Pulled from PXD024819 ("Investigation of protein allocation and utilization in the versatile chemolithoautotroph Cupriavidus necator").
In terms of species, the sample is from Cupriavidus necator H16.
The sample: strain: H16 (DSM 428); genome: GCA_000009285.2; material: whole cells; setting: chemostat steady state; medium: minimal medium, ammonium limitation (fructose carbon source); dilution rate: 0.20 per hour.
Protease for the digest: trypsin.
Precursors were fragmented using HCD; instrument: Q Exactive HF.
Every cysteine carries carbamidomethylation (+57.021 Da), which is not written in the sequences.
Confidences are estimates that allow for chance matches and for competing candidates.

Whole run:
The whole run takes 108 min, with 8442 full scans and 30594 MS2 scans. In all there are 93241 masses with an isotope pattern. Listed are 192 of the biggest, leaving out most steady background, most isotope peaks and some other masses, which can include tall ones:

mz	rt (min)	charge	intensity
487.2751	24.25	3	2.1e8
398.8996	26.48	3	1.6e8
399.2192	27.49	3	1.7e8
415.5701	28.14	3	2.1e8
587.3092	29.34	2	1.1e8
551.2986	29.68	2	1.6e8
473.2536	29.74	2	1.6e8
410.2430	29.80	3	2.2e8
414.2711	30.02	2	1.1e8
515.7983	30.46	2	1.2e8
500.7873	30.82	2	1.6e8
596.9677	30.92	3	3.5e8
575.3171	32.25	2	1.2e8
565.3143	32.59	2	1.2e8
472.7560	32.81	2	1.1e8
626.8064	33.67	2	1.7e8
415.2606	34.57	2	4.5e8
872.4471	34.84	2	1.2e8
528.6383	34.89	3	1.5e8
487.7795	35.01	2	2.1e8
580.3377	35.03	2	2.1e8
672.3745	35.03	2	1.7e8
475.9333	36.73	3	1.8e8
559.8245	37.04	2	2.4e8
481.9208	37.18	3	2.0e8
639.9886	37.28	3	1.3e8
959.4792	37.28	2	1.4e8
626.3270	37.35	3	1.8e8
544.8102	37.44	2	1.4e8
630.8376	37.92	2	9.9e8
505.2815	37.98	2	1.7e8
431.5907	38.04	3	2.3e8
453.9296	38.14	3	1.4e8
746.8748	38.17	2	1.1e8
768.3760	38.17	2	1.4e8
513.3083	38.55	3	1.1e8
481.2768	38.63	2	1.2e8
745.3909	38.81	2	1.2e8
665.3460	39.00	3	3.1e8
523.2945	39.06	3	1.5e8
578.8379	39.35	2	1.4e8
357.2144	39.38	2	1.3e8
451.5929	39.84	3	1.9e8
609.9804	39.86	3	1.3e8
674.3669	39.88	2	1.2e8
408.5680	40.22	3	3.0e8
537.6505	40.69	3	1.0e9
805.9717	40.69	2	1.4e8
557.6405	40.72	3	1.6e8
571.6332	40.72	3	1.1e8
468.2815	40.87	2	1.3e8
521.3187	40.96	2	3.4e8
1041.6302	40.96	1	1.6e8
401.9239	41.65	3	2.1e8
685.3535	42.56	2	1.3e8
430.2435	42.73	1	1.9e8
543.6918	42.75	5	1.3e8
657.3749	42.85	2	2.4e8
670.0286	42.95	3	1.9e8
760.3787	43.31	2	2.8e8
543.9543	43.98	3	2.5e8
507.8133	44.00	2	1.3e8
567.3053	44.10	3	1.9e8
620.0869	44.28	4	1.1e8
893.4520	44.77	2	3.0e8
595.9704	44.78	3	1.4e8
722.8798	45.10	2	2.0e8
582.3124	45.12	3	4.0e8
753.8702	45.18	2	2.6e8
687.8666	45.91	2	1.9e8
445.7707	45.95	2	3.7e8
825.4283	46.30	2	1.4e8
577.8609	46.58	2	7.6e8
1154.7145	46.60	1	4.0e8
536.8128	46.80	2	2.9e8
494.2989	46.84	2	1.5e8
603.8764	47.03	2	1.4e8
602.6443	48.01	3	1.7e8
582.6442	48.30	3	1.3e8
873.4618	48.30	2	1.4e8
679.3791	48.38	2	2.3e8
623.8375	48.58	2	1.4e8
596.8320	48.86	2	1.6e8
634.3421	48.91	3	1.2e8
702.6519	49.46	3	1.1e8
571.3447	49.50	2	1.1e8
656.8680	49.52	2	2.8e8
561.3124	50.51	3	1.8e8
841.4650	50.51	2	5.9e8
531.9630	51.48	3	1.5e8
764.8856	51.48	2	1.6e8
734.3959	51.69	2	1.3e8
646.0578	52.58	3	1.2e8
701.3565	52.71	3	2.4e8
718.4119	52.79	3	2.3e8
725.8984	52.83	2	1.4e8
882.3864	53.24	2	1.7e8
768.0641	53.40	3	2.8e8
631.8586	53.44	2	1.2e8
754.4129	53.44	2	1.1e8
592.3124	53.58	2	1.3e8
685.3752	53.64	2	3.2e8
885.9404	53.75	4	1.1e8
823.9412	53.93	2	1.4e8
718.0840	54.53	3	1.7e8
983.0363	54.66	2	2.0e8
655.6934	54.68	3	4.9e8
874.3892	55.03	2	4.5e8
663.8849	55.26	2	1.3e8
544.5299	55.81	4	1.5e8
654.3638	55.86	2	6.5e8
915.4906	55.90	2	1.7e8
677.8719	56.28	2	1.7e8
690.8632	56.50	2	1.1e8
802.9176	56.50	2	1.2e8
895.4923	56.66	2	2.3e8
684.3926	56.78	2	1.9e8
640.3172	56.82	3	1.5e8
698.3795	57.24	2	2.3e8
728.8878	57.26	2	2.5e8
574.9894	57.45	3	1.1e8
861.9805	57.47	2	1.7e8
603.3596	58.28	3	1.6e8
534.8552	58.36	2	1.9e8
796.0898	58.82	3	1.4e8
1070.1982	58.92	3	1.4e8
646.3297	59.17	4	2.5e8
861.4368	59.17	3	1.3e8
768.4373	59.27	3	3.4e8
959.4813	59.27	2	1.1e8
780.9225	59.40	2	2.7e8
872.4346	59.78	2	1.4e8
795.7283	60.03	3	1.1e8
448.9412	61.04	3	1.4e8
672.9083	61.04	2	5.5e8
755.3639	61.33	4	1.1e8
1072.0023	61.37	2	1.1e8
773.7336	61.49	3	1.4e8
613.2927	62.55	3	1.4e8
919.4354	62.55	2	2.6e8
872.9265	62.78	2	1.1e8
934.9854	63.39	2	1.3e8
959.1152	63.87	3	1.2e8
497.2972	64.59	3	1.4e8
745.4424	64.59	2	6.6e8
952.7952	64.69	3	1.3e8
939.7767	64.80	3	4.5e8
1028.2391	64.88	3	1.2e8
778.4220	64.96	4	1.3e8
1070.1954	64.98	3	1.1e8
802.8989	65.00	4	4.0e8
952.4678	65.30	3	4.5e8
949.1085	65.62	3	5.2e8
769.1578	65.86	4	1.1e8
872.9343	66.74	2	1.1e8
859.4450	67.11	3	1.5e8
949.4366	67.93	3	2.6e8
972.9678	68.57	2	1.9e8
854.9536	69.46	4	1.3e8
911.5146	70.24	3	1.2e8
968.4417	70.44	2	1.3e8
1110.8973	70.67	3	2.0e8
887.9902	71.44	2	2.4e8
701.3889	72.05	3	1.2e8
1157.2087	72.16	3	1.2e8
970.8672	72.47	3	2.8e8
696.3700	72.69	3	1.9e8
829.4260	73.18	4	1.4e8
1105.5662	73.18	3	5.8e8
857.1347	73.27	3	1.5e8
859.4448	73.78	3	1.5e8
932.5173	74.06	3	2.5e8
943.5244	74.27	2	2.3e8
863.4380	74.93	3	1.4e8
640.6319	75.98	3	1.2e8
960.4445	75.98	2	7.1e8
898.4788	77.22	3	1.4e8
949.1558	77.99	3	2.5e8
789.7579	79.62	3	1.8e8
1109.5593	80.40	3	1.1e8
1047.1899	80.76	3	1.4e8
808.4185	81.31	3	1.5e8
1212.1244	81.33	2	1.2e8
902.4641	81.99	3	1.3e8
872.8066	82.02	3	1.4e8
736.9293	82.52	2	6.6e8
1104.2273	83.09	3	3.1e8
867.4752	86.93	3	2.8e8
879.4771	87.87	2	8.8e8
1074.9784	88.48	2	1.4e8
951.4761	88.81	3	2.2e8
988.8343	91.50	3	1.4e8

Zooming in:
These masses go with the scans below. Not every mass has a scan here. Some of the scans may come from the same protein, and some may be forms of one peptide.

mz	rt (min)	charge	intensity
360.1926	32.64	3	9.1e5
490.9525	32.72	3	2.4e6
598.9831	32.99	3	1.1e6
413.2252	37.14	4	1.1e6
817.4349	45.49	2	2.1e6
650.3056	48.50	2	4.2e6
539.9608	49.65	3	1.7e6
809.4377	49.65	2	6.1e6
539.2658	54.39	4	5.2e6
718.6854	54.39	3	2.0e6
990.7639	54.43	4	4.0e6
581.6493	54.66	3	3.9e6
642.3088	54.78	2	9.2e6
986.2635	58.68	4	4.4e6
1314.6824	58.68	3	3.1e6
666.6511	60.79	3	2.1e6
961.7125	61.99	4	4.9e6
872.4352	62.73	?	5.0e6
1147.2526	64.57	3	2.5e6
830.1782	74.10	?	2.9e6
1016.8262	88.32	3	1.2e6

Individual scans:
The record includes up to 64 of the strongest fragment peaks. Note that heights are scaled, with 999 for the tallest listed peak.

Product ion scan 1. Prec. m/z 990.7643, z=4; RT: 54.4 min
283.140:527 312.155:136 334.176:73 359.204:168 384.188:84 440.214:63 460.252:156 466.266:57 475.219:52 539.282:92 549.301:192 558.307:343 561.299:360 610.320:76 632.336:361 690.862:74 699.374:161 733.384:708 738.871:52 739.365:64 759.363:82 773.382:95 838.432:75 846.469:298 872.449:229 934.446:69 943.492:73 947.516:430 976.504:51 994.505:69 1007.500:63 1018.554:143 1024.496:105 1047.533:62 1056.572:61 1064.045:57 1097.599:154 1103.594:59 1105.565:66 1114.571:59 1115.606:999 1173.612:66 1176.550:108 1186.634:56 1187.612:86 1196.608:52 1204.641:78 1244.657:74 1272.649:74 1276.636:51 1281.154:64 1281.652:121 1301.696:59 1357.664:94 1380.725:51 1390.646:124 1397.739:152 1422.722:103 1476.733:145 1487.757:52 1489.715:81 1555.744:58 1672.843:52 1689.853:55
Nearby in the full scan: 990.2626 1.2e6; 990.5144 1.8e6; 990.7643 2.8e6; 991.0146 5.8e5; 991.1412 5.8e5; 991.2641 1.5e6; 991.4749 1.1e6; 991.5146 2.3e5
Assignment: GIYPVDGAVALDGEPLPAEHM(ox)VVLTPGQPATLTATTPSR selected as M+2
ID confidence: 90%
Next best: none in contention
Peak assignments:
m/z 1115.606: y11
m/z 733.384: y7
m/z 283.140: int. PGQ
m/z 947.516: y9
m/z 632.336: y6
m/z 561.299: y5
m/z 558.307: y11++
m/z 846.469: y8
m/z 872.449: b9
m/z 549.301: y11-H2O++
m/z 359.204: y3
m/z 699.374: y14++
m/z 460.252: y4
m/z 1097.599: y11-H2O
m/z 1397.739: y14
m/z 1018.554: y10
m/z 312.155: int. PVD
m/z 1281.652: b25++ isotope
m/z 773.382: b8
m/z 1357.664: b14
m/z 539.282: int. PVDGAV
m/z 1187.612: y23-NH3++
m/z 384.188: int. TPGQ
m/z 690.862: y14-NH3++
m/z 334.176: b3
m/z 943.492: b10
m/z 1281.154: b25++
m/z 440.214: int. PVDGA
m/z 1056.572: b11
m/z 475.219: int. YPVD
m/z 1380.725: y14-NH3

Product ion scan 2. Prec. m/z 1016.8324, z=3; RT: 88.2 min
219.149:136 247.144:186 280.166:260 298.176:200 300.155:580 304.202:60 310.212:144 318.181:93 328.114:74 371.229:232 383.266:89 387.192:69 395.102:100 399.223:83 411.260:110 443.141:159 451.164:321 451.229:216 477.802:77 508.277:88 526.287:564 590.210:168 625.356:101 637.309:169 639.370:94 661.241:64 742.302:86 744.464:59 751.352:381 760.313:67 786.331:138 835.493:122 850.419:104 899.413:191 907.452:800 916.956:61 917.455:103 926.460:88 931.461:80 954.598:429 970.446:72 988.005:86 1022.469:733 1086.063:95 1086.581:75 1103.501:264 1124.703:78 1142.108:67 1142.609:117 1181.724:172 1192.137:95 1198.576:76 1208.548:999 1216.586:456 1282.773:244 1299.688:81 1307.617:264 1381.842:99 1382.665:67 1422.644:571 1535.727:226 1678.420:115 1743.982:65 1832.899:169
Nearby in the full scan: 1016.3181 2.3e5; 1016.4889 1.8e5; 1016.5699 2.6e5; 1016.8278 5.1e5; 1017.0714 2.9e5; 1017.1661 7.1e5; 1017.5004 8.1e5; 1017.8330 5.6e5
Assignment: VFAPDDDFPVLPSLIDVWN(deam)GVNWFER
ID confidence: 99%
Next best: none in contention
Peak assignments:
m/z 1208.548: y9
m/z 1022.469: y8
m/z 1422.644: y11
m/z 526.287: int. PSLID
m/z 1216.586: b11
m/z 751.352: y5
m/z 1103.501: b10
m/z 1307.617: y10
m/z 280.166: int. LPS-H2O
m/z 1535.727: y12
m/z 451.229: y3
m/z 298.176: int. LPS
m/z 247.144: b2
m/z 1832.899: y15
m/z 637.309: y4
m/z 590.210: int. PDDDF
m/z 443.141: int. PDDD
m/z 310.212: int. PVL
m/z 219.149: a2
m/z 411.260: int. LPSL
m/z 850.419: y6
m/z 917.455: y15++ isotope
m/z 625.356: int. PSLIDV
m/z 318.181: b3
m/z 742.302: b7-H2O
m/z 1198.576: b11-H2O
m/z 328.114: int. PDD
m/z 760.313: b7
m/z 1382.665: b13-H2O
m/z 916.956: y15++

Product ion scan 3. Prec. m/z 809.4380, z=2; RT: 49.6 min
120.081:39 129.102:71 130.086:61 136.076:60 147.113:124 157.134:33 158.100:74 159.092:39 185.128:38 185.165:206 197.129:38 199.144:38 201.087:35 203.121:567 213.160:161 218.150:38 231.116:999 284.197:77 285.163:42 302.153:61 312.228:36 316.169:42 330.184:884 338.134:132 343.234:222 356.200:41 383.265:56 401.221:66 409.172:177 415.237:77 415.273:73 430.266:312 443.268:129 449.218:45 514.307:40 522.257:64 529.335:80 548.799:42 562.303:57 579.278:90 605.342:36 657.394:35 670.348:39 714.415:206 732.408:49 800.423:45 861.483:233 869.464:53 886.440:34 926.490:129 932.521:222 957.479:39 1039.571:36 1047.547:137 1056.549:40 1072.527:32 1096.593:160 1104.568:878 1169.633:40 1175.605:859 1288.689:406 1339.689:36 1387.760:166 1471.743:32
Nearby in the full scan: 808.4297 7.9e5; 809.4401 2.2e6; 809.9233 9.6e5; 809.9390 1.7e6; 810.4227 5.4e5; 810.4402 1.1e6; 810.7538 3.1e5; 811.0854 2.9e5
Assignment: MVVIAGDAFGQVSPVK
ID confidence: 99%
Next best: none in contention
Peak assignments:
m/z 231.116: b2
m/z 330.184: b3
m/z 1104.568: y11
m/z 1175.605: y12
m/z 203.121: a2
m/z 1288.689: y13
m/z 430.266: y4
m/z 861.483: y8
m/z 343.234: y3
m/z 932.521: y9
m/z 714.415: y7
m/z 185.165: int. VI-CO
m/z 1387.760: y14
m/z 213.160: int. VI
m/z 1047.547: y10
m/z 443.268: b4
m/z 147.113: y1
m/z 529.335: y5
m/z 284.197: int. VIA
m/z 415.273: a4
m/z 129.102: y1-H2O
m/z 130.086: y1-NH3
m/z 383.265: int. VVIA
m/z 514.307: b5
m/z 120.081: Imm-F
m/z 199.144: int. VV
m/z 197.129: int. PV
m/z 185.128: int. IA
m/z 312.228: int. VVI
m/z 657.394: y6
m/z 157.134: int. IA-CO

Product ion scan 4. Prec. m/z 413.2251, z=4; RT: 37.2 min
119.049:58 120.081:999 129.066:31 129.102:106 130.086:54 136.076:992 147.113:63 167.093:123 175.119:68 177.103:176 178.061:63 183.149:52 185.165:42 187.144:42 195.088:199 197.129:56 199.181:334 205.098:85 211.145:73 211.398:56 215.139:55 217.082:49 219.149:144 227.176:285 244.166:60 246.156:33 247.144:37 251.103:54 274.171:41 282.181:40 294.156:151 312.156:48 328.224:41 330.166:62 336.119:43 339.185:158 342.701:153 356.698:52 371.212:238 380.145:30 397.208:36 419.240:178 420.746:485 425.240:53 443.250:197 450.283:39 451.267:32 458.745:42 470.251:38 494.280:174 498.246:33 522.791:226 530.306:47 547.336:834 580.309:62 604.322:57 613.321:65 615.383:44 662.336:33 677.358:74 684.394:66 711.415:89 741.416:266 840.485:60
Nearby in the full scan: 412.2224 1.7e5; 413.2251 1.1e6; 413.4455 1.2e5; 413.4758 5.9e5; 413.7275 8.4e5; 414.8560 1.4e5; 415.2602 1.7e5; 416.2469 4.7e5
Assignment: ILTDYGFVGHPFRK
ID confidence: 99%
Next best: none in contention
Peak assignments:
m/z 120.081: Imm-F
m/z 136.076: Imm-Y
m/z 547.336: y4
m/z 420.746: y7++
m/z 199.181: a2
m/z 227.176: b2
m/z 741.416: y6
m/z 371.212: y6++
m/z 522.791: y9++
m/z 195.088: int. GH
m/z 443.250: b4
m/z 177.103: int. GF-CO
m/z 494.280: y8++
m/z 342.701: y5++
m/z 294.156: int. VGH
m/z 219.149: int. FV-CO
m/z 167.093: int. GH-CO
m/z 129.102: y1-H2O
m/z 205.098: int. GF
m/z 684.394: y5
m/z 147.113: y1
m/z 330.166: int. LTD
m/z 840.485: y7
m/z 604.322: y10++
m/z 197.129: int. LT-H2O
m/z 215.139: int. LT
m/z 130.086: y1-NH3
m/z 425.240: b4-H2O
m/z 217.082: int. TD
m/z 312.156: int. LTD-H2O
m/z 530.306: y4-NH3
m/z 336.119: int. DYG
m/z 187.144: int. LT-CO
m/z 274.171: y4++
m/z 328.224: b3
m/z 450.283: y3
m/z 247.144: int. FV
m/z 380.145: int. TDY

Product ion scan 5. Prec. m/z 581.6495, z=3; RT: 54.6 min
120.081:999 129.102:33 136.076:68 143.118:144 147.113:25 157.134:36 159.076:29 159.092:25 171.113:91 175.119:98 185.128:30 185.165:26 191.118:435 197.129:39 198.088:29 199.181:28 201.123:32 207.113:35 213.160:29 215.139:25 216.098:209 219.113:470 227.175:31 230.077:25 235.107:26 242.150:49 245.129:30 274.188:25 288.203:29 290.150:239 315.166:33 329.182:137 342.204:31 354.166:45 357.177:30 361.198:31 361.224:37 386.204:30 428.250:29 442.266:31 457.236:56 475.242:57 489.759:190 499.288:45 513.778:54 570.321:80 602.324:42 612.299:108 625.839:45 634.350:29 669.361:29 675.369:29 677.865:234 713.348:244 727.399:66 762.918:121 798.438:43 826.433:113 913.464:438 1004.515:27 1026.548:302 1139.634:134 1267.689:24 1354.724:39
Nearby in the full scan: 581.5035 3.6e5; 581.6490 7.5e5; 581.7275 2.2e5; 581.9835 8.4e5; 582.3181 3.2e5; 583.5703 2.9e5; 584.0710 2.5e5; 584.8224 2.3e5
Assignment: FAAVSQLLSITHNWR
ID confidence: 99%
Next best: none in contention
Peak assignments:
m/z 120.081: Imm-F
m/z 219.113: b2
m/z 913.464: y7
m/z 191.118: a2
m/z 1026.548: y8
m/z 713.348: y5
m/z 290.150: b3
m/z 677.865: y11++
m/z 216.098: int. SQ
m/z 143.118: int. AV-CO
m/z 329.182: int. SQL
m/z 1139.634: y9
m/z 762.918: y13++
m/z 826.433: y6
m/z 612.299: y4
m/z 175.119: y1
m/z 171.113: int. AV
m/z 570.321: y9++
m/z 727.399: y12++
m/z 475.242: y3
m/z 457.236: y7++
m/z 513.778: y8++
m/z 242.150: int. QL
m/z 798.438: y14++
m/z 197.129: int. IT-H2O
m/z 1354.724: y11
m/z 315.166: int. VSQ
m/z 201.123: int. LS
m/z 227.175: int. LL
m/z 442.266: int. SQLL
m/z 361.198: y2
m/z 386.204: int. AVSQ
m/z 357.177: y5++
m/z 198.088: int. SQ-H2O
m/z 634.350: y10++
m/z 428.250: int. VSQL
m/z 199.181: int. LL-CO
m/z 215.139: int. IT
m/z 159.092: Imm-W
m/z 1267.689: y10

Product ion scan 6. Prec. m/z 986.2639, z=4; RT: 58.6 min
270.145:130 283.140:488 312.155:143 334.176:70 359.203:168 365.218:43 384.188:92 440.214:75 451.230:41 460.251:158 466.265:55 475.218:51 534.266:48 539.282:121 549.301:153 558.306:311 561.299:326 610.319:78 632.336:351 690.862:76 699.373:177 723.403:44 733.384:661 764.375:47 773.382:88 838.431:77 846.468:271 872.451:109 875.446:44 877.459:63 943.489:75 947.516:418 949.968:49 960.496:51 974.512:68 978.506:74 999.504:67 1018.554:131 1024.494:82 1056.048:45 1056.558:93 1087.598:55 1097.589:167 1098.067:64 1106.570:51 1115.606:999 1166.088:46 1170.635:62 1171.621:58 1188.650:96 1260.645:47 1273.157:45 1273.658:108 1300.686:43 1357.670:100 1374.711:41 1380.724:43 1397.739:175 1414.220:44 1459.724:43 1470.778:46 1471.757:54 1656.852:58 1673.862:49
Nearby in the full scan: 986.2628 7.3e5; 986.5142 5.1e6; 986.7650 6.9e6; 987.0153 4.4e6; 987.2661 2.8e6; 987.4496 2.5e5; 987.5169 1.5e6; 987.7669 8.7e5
Assignment: GIYPVDGAVALDGEPLPAEHMVVLTPGQPATLTATTPSR
ID confidence: 99%
Next best: none in contention
Peak assignments:
m/z 1115.606: y11
m/z 733.384: y7
m/z 283.140: int. PGQ
m/z 947.516: y9
m/z 632.336: y6
m/z 561.299: y5
m/z 558.306: y11++
m/z 846.468: y8
m/z 699.373: y14++
m/z 1397.739: y14
m/z 359.203: y3
m/z 1097.589: y11-H2O
m/z 460.251: y4
m/z 549.301: y11-H2O++
m/z 312.155: int. PVD
m/z 1018.554: y10
m/z 270.145: int. PAT
m/z 539.282: int. PVDGAV
m/z 872.451: b9
m/z 1273.658: b25++ isotope
m/z 1357.670: b14
m/z 384.188: int. TPGQ
m/z 773.382: b8
m/z 690.862: y14-NH3++
m/z 440.214: int. PVDGA
m/z 943.489: b10
m/z 334.176: b3
m/z 475.218: int. YPVD
m/z 1166.088: b23++
m/z 1273.157: b25++
m/z 1414.220: b28++
m/z 1300.686: y13
m/z 1380.724: y14-NH3
m/z 451.230: int. PGQPA

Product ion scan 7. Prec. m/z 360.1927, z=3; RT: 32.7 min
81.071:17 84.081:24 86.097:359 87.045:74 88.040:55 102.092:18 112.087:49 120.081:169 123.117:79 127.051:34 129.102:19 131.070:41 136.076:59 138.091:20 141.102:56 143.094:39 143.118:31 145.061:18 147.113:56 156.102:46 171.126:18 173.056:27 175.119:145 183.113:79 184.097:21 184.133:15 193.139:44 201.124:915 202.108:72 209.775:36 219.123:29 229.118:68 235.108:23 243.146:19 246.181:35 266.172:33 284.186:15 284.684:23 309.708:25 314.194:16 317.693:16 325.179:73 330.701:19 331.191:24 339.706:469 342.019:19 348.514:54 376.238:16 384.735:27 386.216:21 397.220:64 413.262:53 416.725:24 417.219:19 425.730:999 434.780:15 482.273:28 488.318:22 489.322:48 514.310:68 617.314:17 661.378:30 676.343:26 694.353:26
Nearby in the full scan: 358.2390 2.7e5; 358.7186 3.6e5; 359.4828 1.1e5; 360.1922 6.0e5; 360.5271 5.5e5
Assignment: DLGDFTVRR
ID confidence: 99%
Next best: none in contention
Peak assignments:
m/z 425.730: y7++
m/z 201.124: a2
m/z 339.706: y5++
m/z 86.097: Imm-L/I
m/z 120.081: Imm-F
m/z 175.119: y1
m/z 514.310: y4-NH3
m/z 229.118: b2
m/z 397.220: y6++
m/z 88.040: a1
m/z 413.262: y3-NH3
m/z 112.087: Imm-R-NH3
m/z 266.172: y4++
m/z 661.378: y5-NH3
m/z 482.273: y8++
m/z 173.056: int. GD
m/z 416.725: y7-H2O++
m/z 331.191: y5-NH3++
m/z 330.701: y5-H2O++
m/z 417.219: y7-NH3++
m/z 145.061: int. GD-CO
m/z 314.194: y2-NH3

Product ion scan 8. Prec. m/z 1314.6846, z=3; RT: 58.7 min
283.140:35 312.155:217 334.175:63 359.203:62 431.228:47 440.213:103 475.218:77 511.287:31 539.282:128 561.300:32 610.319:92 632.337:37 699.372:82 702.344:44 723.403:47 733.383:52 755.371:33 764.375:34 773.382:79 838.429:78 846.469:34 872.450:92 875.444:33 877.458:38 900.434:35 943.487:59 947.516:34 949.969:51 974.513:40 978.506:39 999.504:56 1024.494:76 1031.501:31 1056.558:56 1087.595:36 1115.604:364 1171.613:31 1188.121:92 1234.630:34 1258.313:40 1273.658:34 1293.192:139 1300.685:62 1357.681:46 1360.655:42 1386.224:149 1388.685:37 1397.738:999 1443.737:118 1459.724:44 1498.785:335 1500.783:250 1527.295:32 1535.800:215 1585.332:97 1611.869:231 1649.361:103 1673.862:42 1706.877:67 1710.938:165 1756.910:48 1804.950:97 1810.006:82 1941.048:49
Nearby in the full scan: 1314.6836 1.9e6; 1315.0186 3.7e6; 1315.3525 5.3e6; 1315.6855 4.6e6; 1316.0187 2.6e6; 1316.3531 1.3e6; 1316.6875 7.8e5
Same neutral mass as scan 6, at another charge and at about the same time. The peaks in common include scan 6's y6, y7, y8, y9, y11, y13, y14 and y14++.
Assignment: GIYPVDGAVALDGEPLPAEHMVVLTPGQPATLTATTPSR
ID confidence: 99%
Next best: none in contention
Peak assignments:
m/z 1397.738: y14
m/z 1115.604: y11
m/z 1498.785: y15
m/z 1611.869: y16
m/z 312.155: int. PVD
m/z 1535.800: y30++
m/z 1710.938: y17
m/z 1386.224: y27++
m/z 1293.192: y25++
m/z 539.282: int. PVDGAV
m/z 1443.737: y28++
m/z 1649.361: y33++
m/z 440.213: int. PVDGA
m/z 1585.332: y31++
m/z 1188.121: y23++
m/z 872.450: b9
m/z 1810.006: y18
m/z 699.372: y14++
m/z 773.382: b8
m/z 475.218: int. YPVD
m/z 1706.877: y34++
m/z 334.175: b3
m/z 359.203: y3
m/z 1300.685: y13
m/z 943.487: b10
m/z 733.383: y7
m/z 1941.048: y19
m/z 431.228: b4
m/z 702.344: b7
m/z 632.337: y6
m/z 283.140: int. PGQ
m/z 947.516: y9
m/z 846.469: y8
m/z 755.371: b8-H2O
m/z 1527.295: y30-NH3++
m/z 561.300: y5

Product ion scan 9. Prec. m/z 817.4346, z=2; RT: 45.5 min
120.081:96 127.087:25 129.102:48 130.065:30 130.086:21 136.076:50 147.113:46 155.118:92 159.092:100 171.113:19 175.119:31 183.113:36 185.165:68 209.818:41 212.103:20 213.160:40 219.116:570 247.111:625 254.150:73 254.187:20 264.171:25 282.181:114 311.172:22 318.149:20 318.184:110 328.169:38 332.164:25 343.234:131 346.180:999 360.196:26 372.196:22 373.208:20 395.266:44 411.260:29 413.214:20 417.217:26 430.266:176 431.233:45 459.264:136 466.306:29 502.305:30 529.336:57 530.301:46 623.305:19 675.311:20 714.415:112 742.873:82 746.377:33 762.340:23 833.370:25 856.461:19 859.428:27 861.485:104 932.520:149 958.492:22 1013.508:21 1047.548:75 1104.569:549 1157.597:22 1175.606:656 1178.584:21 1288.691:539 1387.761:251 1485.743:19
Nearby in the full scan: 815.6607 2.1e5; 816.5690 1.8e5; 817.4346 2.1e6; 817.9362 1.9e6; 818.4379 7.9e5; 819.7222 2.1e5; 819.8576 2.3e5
Against scan 3, this peptide measures about 15.99 Da heavier. Shared peaks include that scan's y7, y8, y9, y10, y11, y12, y13 and y14. Moved by the same mass: that scan's b2 to 247.111, b3 to 346.180, b4 to 459.264, b5 to 530.301.
Assignment: M(ox)VVIAGDAFGQVSPVK
ID confidence: 99%
Next best: none in contention
Peak assignments:
m/z 346.180: b3
m/z 1175.606: y12
m/z 247.111: b2
m/z 219.116: a2
m/z 1104.569: y11
m/z 1288.691: y13
m/z 1387.761: y14
m/z 430.266: y4
m/z 932.520: y9
m/z 459.264: b4
m/z 343.234: y3
m/z 282.181: b3-CH4SO
m/z 714.415: y7
m/z 318.184: a3
m/z 861.485: y8
m/z 120.081: Imm-F
m/z 1047.548: y10
m/z 185.165: int. VI-CO
m/z 529.336: y5
m/z 129.102: y1-H2O
m/z 147.113: y1
m/z 530.301: b5
m/z 395.266: b4-CH4SO
m/z 213.160: int. VI
m/z 328.169: b3-H2O
m/z 183.113: b2-CH4SO
m/z 502.305: a5
m/z 466.306: b5-CH4SO
m/z 1157.597: y12-H2O
m/z 130.086: y1-NH3
m/z 856.461: b9-CH4SO

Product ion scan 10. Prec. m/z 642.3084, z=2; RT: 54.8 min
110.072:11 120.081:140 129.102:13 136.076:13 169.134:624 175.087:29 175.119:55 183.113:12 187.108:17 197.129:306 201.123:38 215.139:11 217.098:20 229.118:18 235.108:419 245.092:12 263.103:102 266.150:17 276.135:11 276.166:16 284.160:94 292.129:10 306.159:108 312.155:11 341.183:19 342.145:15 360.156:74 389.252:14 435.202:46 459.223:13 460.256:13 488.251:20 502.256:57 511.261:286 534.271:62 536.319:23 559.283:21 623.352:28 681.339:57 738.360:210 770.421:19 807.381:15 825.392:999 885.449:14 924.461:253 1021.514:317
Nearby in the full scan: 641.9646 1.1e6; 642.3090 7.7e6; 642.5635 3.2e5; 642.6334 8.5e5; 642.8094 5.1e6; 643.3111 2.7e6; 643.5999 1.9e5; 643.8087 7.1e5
Assignment: DFPVSGFVEMR
ID confidence: 99%
Next best: none in contention
Peak assignments:
m/z 825.392: y7
m/z 169.134: int. PV-CO
m/z 235.108: a2
m/z 1021.514: y9
m/z 197.129: int. PV
m/z 511.261: y9++
m/z 924.461: y8
m/z 738.360: y6
m/z 120.081: Imm-F
m/z 306.159: y2
m/z 263.103: b2
m/z 284.160: int. PVS
m/z 360.156: b3
m/z 534.271: y4
m/z 502.256: y9-H2O++
m/z 681.339: y5
m/z 175.119: y1
m/z 435.202: y3
m/z 488.251: int. PVSGF
m/z 341.183: int. PVSG
m/z 266.150: int. PVS-H2O
m/z 187.108: int. VS
m/z 807.381: y7-H2O
m/z 342.145: b3-H2O
m/z 459.223: b4
m/z 245.092: b2-H2O
m/z 292.129: int. SGF
Probably mixed in: EVVFQDM(ox)SSDFSFITR, charge 3, m/z 641.97; its peaks: b2 229.118, y2 276.166, y3 389.252, y4 536.319, y5 623.352, y6 770.421, y7 885.449

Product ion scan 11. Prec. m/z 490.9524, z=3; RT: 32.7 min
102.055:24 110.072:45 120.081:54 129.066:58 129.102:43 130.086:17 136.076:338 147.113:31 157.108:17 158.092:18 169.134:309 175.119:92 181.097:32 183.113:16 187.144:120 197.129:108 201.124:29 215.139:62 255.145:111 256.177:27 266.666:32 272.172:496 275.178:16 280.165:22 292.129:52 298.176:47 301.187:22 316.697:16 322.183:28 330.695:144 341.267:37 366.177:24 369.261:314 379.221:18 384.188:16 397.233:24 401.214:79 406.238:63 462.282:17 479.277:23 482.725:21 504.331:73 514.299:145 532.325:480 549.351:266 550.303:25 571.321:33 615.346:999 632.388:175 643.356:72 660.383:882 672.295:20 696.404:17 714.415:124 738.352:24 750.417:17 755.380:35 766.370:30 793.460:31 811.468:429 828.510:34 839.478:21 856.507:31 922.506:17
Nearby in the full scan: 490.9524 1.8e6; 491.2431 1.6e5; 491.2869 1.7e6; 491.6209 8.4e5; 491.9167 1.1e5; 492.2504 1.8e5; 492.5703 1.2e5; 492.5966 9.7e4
Assignment: RVIYQPVTIEPR
ID confidence: 99%
Next best: none in contention
Peak assignments:
m/z 615.346: y5
m/z 660.383: b5
m/z 272.172: y2
m/z 532.325: b4
m/z 811.468: y7
m/z 136.076: Imm-Y
m/z 369.261: b3
m/z 169.134: int. PV-CO
m/z 632.388: a5
m/z 514.299: y4
m/z 330.695: b5++
m/z 714.415: y6
m/z 187.144: int. TI-CO
m/z 255.145: y2-NH3
m/z 197.129: int. PV
m/z 175.119: y1
m/z 401.214: y3
m/z 504.331: a4
m/z 643.356: b5-NH3
m/z 406.238: y7++
m/z 215.139: int. TI
m/z 120.081: b2-NH3++
m/z 292.129: int. YQ
m/z 298.176: int. PVT
m/z 341.267: a3
m/z 828.510: a7
m/z 266.666: b4++
m/z 856.507: b7
m/z 793.460: y7-H2O
m/z 201.124: int. VT
m/z 322.183: b5-NH3++
m/z 256.177: b2
m/z 397.233: y7-H2O++
m/z 102.055: Imm-E
m/z 479.277: b8++
m/z 280.165: int. PVT-H2O
m/z 839.478: b7-NH3
m/z 379.221: b6++
m/z 158.092: y1-NH3
m/z 696.404: y6-H2O
m/z 157.108: y1-H2O
m/z 922.506: y8-NH3
m/z 183.113: int. VT-H2O
m/z 384.188: y3-NH3

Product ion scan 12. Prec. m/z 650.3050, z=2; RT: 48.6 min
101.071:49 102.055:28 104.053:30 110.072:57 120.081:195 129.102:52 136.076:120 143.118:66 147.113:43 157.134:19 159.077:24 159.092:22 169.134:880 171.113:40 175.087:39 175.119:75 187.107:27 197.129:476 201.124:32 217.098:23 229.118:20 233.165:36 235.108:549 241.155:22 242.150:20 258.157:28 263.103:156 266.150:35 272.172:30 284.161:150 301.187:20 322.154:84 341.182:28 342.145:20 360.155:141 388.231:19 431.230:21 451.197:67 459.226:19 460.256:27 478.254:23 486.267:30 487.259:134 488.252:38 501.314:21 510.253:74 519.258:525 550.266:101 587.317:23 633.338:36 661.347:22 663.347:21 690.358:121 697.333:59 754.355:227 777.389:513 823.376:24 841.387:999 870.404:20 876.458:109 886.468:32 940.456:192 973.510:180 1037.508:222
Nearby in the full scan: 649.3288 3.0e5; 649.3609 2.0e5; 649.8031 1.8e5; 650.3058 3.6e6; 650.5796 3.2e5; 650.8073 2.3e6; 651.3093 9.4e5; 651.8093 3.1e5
Compared with scan 10, this peptide measures about 15.99 Da heavier. The peaks in common include scan 10's b2, b3, b4 and y1. Moved by the same mass: scan 10's y2 to 322.154, y3 to 451.197, y4 to 550.266, y5 to 697.333, y6 to 754.355.
Assignment: DFPVSGFVEM(ox)R
ID confidence: 99%
Next best: none in contention
Peak assignments:
m/z 841.387: y7
m/z 169.134: int. PV-CO
m/z 235.108: a2
m/z 519.258: y9++
m/z 777.389: y7-CH4SO
m/z 197.129: int. PV
m/z 754.355: y6
m/z 1037.508: y9
m/z 120.081: Imm-F
m/z 940.456: y8
m/z 973.510: y9-CH4SO
m/z 263.103: b2
m/z 284.161: int. PVS
m/z 360.155: b3
m/z 487.259: y9-CH4SO++
m/z 690.358: y6-CH4SO
m/z 876.458: y8-CH4SO
m/z 550.266: y4
m/z 322.154: y2
m/z 175.119: y1
m/z 510.253: y9-H2O++
m/z 451.197: y3
m/z 697.333: y5
m/z 488.252: int. PVSGF
m/z 633.338: y5-CH4SO
m/z 266.150: int. PVS-H2O
m/z 201.124: int. VE-CO
m/z 486.267: y4-CH4SO
m/z 104.053: Imm-M
m/z 258.157: y2-CH4SO
m/z 341.182: int. PVSG
m/z 102.055: Imm-E
m/z 187.107: int. VS
m/z 823.376: y7-H2O
m/z 587.317: int. PVSGFV
m/z 431.230: a4
m/z 229.118: int. VE
m/z 342.145: b3-H2O
m/z 459.226: b4

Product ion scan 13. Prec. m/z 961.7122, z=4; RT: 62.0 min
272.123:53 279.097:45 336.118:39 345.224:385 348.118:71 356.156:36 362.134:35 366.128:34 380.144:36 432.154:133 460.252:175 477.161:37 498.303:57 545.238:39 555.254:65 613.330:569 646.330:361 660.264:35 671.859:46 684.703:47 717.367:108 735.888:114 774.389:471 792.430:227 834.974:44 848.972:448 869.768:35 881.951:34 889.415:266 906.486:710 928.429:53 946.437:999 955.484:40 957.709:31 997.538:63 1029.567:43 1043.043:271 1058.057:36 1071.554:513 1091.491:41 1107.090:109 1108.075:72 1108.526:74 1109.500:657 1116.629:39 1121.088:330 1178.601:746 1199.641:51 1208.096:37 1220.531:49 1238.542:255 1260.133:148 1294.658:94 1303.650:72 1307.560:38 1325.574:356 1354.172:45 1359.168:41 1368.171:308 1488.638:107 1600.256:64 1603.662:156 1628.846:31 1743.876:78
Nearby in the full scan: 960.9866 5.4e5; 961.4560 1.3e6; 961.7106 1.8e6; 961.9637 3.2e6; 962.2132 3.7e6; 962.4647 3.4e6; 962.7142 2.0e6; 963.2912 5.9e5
Assignment: ILRDDPSLRFEQLIDLCGVDYSEYGDGAWDGLR
ID confidence: 99%
Next best: none in contention
Peak assignments:
m/z 946.437: y9
m/z 1178.601: b20++
m/z 906.486: b15++
m/z 1109.500: y10
m/z 613.330: b5
m/z 1071.554: b18++
m/z 774.389: y7
m/z 848.972: b14++
m/z 345.224: y3
m/z 646.330: y5
m/z 1325.574: y12
m/z 1121.088: b19++
m/z 1368.171: b23++
m/z 1043.043: b17++
m/z 889.415: y8
m/z 1238.542: y11
m/z 792.430: b13++
m/z 460.252: y4
m/z 1603.662: y14
m/z 1260.133: b21++
m/z 432.154: int. CGVD
m/z 735.888: b12++
m/z 717.367: y6
m/z 1488.638: y13
m/z 1303.650: b22++
m/z 348.118: int. DYS-H2O
m/z 555.254: y10++
m/z 498.303: b4
m/z 272.123: int. GVD
m/z 928.429: y9-H2O
m/z 1220.531: y11-H2O
m/z 671.859: b11++
m/z 279.097: int. DY
m/z 1091.491: y10-H2O
m/z 1359.168: b23-H2O++
m/z 336.118: int. YGD
m/z 1307.560: y12-H2O
m/z 380.144: int. YSE
m/z 362.134: int. YSE-H2O
m/z 366.128: int. DYS

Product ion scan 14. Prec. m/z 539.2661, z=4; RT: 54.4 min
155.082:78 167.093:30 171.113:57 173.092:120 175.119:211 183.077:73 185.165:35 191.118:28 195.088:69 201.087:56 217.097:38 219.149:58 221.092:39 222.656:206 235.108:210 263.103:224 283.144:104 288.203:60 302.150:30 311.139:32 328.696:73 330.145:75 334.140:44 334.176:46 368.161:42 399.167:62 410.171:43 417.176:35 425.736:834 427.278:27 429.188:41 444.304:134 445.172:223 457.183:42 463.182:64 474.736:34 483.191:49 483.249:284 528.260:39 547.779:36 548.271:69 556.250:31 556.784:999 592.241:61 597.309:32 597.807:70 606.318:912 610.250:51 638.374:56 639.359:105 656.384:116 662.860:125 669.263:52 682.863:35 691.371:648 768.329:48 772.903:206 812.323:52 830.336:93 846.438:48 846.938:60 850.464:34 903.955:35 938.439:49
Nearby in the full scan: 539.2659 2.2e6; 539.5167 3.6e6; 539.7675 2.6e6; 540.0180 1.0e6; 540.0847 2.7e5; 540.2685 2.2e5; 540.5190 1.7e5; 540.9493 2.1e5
Assignment: EAFDFYGIVFDGHPDLRR
ID confidence: 99%
Next best: none in contention
Peak assignments:
m/z 556.784: y9++
m/z 606.318: y10++
m/z 425.736: y7++
m/z 691.371: y12++
m/z 483.249: y8++
m/z 263.103: int. FD
m/z 445.172: b4-H2O
m/z 175.119: y1
m/z 235.108: int. FD-CO
m/z 222.656: y3++
m/z 772.903: y13++
m/z 444.304: y3
m/z 662.860: y11++
m/z 173.092: a2
m/z 656.384: y5
m/z 639.359: y5-NH3
m/z 283.144: int. FY-CO
m/z 830.336: b7
m/z 330.145: b3-H2O
m/z 328.696: y5++
m/z 183.077: b2-H2O
m/z 597.807: y10-NH3++
m/z 548.271: y9-NH3++
m/z 195.088: int. GH
m/z 463.182: b4
m/z 592.241: b5-H2O
m/z 846.938: y14++ isotope
m/z 171.113: int. GI
m/z 638.374: y5-H2O
m/z 201.087: b2
m/z 812.323: b7-H2O
m/z 610.250: b5
m/z 483.191: int. DFYG
m/z 846.438: y14++
m/z 334.176: int. YGI
m/z 334.140: int. AFD
m/z 410.171: int. FDF
m/z 368.161: int. FYG
m/z 457.183: int. FDGH
m/z 221.092: int. YG
m/z 547.779: y9-H2O++
m/z 903.955: y15++
m/z 682.863: y12-NH3++
m/z 474.736: y8-NH3++
m/z 850.464: y7
m/z 597.309: y10-H2O++
m/z 311.139: int. FY
m/z 167.093: int. GH-CO
m/z 427.278: y3-NH3

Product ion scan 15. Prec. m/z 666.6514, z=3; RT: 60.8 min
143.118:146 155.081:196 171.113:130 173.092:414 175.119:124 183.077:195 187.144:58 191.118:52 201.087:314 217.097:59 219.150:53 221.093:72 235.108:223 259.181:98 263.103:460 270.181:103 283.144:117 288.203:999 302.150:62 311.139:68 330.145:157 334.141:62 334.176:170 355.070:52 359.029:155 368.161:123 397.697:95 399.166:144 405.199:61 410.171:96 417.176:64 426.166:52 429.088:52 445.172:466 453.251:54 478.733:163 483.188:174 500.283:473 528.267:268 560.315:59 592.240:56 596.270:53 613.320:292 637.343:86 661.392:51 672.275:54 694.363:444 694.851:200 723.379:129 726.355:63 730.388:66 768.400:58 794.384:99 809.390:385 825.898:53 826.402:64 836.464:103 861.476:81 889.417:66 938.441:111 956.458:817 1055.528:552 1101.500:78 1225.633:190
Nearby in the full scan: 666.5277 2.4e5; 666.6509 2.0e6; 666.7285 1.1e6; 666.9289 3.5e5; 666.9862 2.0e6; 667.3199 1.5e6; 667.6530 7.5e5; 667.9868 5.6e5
Against scan 14, this peptide measures about 156.10 Da lighter. The peaks in common include that scan's b2 and y1. Moved by the same mass, divided by the ion's charge: scan 14's y3 to 288.203 (y2 here), y5 to 500.283 (y4 here), y7 to 694.363 (y6 here), y8++ to 405.199 (y7++ here), y9++ to 478.733 (y8++ here).
Assignment: EAFDFYGIVFDGHPDLR
ID confidence: 99%
Next best: none in contention
Peak assignments:
m/z 288.203: y2
m/z 956.458: y8
m/z 1055.528: y9
m/z 500.283: y4
m/z 445.172: b4-H2O
m/z 263.103: int. FD
m/z 694.363: y6
m/z 173.092: a2
m/z 809.390: y7
m/z 201.087: b2
m/z 613.320: y11++
m/z 528.267: y9++
m/z 235.108: int. FD-CO
m/z 694.851: y12++
m/z 183.077: b2-H2O
m/z 1225.633: y11
m/z 483.188: int. DFYG
m/z 334.176: int. YGI
m/z 478.733: y8++
m/z 330.145: b3-H2O
m/z 143.118: int. GI-CO
m/z 171.113: int. GI
m/z 175.119: y1
m/z 368.161: int. FYG
m/z 283.144: int. FY-CO
m/z 938.441: y8-H2O
m/z 270.181: int. GIV
m/z 410.171: int. FDF
m/z 637.343: y5
m/z 221.093: int. YG
m/z 311.139: int. FY
m/z 826.402: y14++ isotope
m/z 334.141: int. AFD
m/z 405.199: y7++
m/z 592.240: b5-H2O
m/z 825.898: y14++
m/z 426.166: int. DFY

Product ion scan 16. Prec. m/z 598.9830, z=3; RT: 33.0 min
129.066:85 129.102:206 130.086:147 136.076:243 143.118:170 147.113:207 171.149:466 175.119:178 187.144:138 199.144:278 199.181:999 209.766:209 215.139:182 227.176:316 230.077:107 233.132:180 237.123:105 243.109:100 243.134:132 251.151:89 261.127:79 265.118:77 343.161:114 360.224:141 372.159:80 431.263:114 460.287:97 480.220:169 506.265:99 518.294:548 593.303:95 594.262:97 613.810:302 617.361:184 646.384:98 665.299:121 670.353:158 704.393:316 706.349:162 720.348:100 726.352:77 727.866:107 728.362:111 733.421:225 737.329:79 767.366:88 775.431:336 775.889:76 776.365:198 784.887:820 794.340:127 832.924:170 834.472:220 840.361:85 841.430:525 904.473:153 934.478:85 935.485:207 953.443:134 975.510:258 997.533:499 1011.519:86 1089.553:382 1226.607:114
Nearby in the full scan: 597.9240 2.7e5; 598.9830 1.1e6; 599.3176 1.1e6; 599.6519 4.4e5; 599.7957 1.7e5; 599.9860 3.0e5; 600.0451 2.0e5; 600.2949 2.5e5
Assignment: ILNDLHNAEASVSAGGVK
ID confidence: 99%
Next best: none in contention
Peak assignments:
m/z 199.181: a2
m/z 784.887: y16++
m/z 518.294: y6
m/z 841.430: y17++
m/z 1089.553: y12
m/z 775.431: y9
m/z 227.176: b2
m/z 704.393: y8
m/z 613.810: y13++
m/z 975.510: y11
m/z 147.113: y1
m/z 129.102: y1-H2O
m/z 617.361: y7
m/z 480.220: int. NDLH
m/z 670.353: y14++
m/z 904.473: y10
m/z 130.086: y1-NH3
m/z 360.224: y4
m/z 1226.607: y13
m/z 343.161: int. LND
m/z 431.263: y5
m/z 728.362: y15++ isotope
m/z 230.077: int. ND
m/z 727.866: y15++
m/z 593.303: parent-NH3+++
m/z 251.151: int. LH
m/z 129.066: int. AG

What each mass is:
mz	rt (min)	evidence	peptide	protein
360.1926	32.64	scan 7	DLGDFTVRR	Pirin family protein (Q0KER5)
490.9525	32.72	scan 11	RVIYQPVTIEPR	nuoC
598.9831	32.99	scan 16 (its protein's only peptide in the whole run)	ILNDLHNAEASVSAGGVK	LysR family transcriptional regulator (Q0K9K5) (rests on one peptide)
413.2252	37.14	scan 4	ILTDYGFVGHPFRK	nuoC
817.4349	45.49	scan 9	M(ox)VVIAGDAFGQVSPVK	Pirin family protein (Q0KER5)
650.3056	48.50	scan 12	DFPVSGFVEM(ox)R	nuoC
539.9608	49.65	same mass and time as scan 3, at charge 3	MVVIAGDAFGQVSPVK	Pirin family protein (Q0KER5)
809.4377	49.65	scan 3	MVVIAGDAFGQVSPVK	Pirin family protein (Q0KER5)
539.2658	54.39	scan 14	EAFDFYGIVFDGHPDLRR	nuoC
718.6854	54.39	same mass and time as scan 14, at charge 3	EAFDFYGIVFDGHPDLRR	nuoC
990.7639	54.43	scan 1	GIYPVDGAVALDGEPLPAEHM(ox)VVLTPGQPATLTATTPSR selected as M+2	Pirin family protein (Q0KER5)
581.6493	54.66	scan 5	FAAVSQLLSITHNWR	nuoC
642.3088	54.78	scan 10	DFPVSGFVEMR	nuoC
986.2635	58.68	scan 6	GIYPVDGAVALDGEPLPAEHMVVLTPGQPATLTATTPSR	Pirin family protein (Q0KER5)
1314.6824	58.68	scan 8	GIYPVDGAVALDGEPLPAEHMVVLTPGQPATLTATTPSR	Pirin family protein (Q0KER5)
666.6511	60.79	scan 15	EAFDFYGIVFDGHPDLR	nuoC
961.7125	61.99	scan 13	ILRDDPSLRFEQLIDLCGVDYSEYGDGAWDGLR	nuoC
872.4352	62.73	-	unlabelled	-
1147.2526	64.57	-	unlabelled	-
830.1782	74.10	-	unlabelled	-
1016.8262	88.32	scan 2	VFAPDDDFPVLPSLIDVWN(deam)GVNWFER	nuoC

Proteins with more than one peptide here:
- Scans 1, 3, 6, 7, 8 and 9: 3 peptides of Pirin family protein (H16_A0355, Q0KER5). These scans cover residues 14-22, 154-169 and 197-235 of its 291 residues.
- Scans 2, 4, 5, 10, 11, 12, 13, 14 and 15: 8 peptides of NADH-quinone oxidoreductase subunit C (nuoC, Q0KCS8). These scans cover residues 44-91, 96-164 and 171-182 of its 198 residues.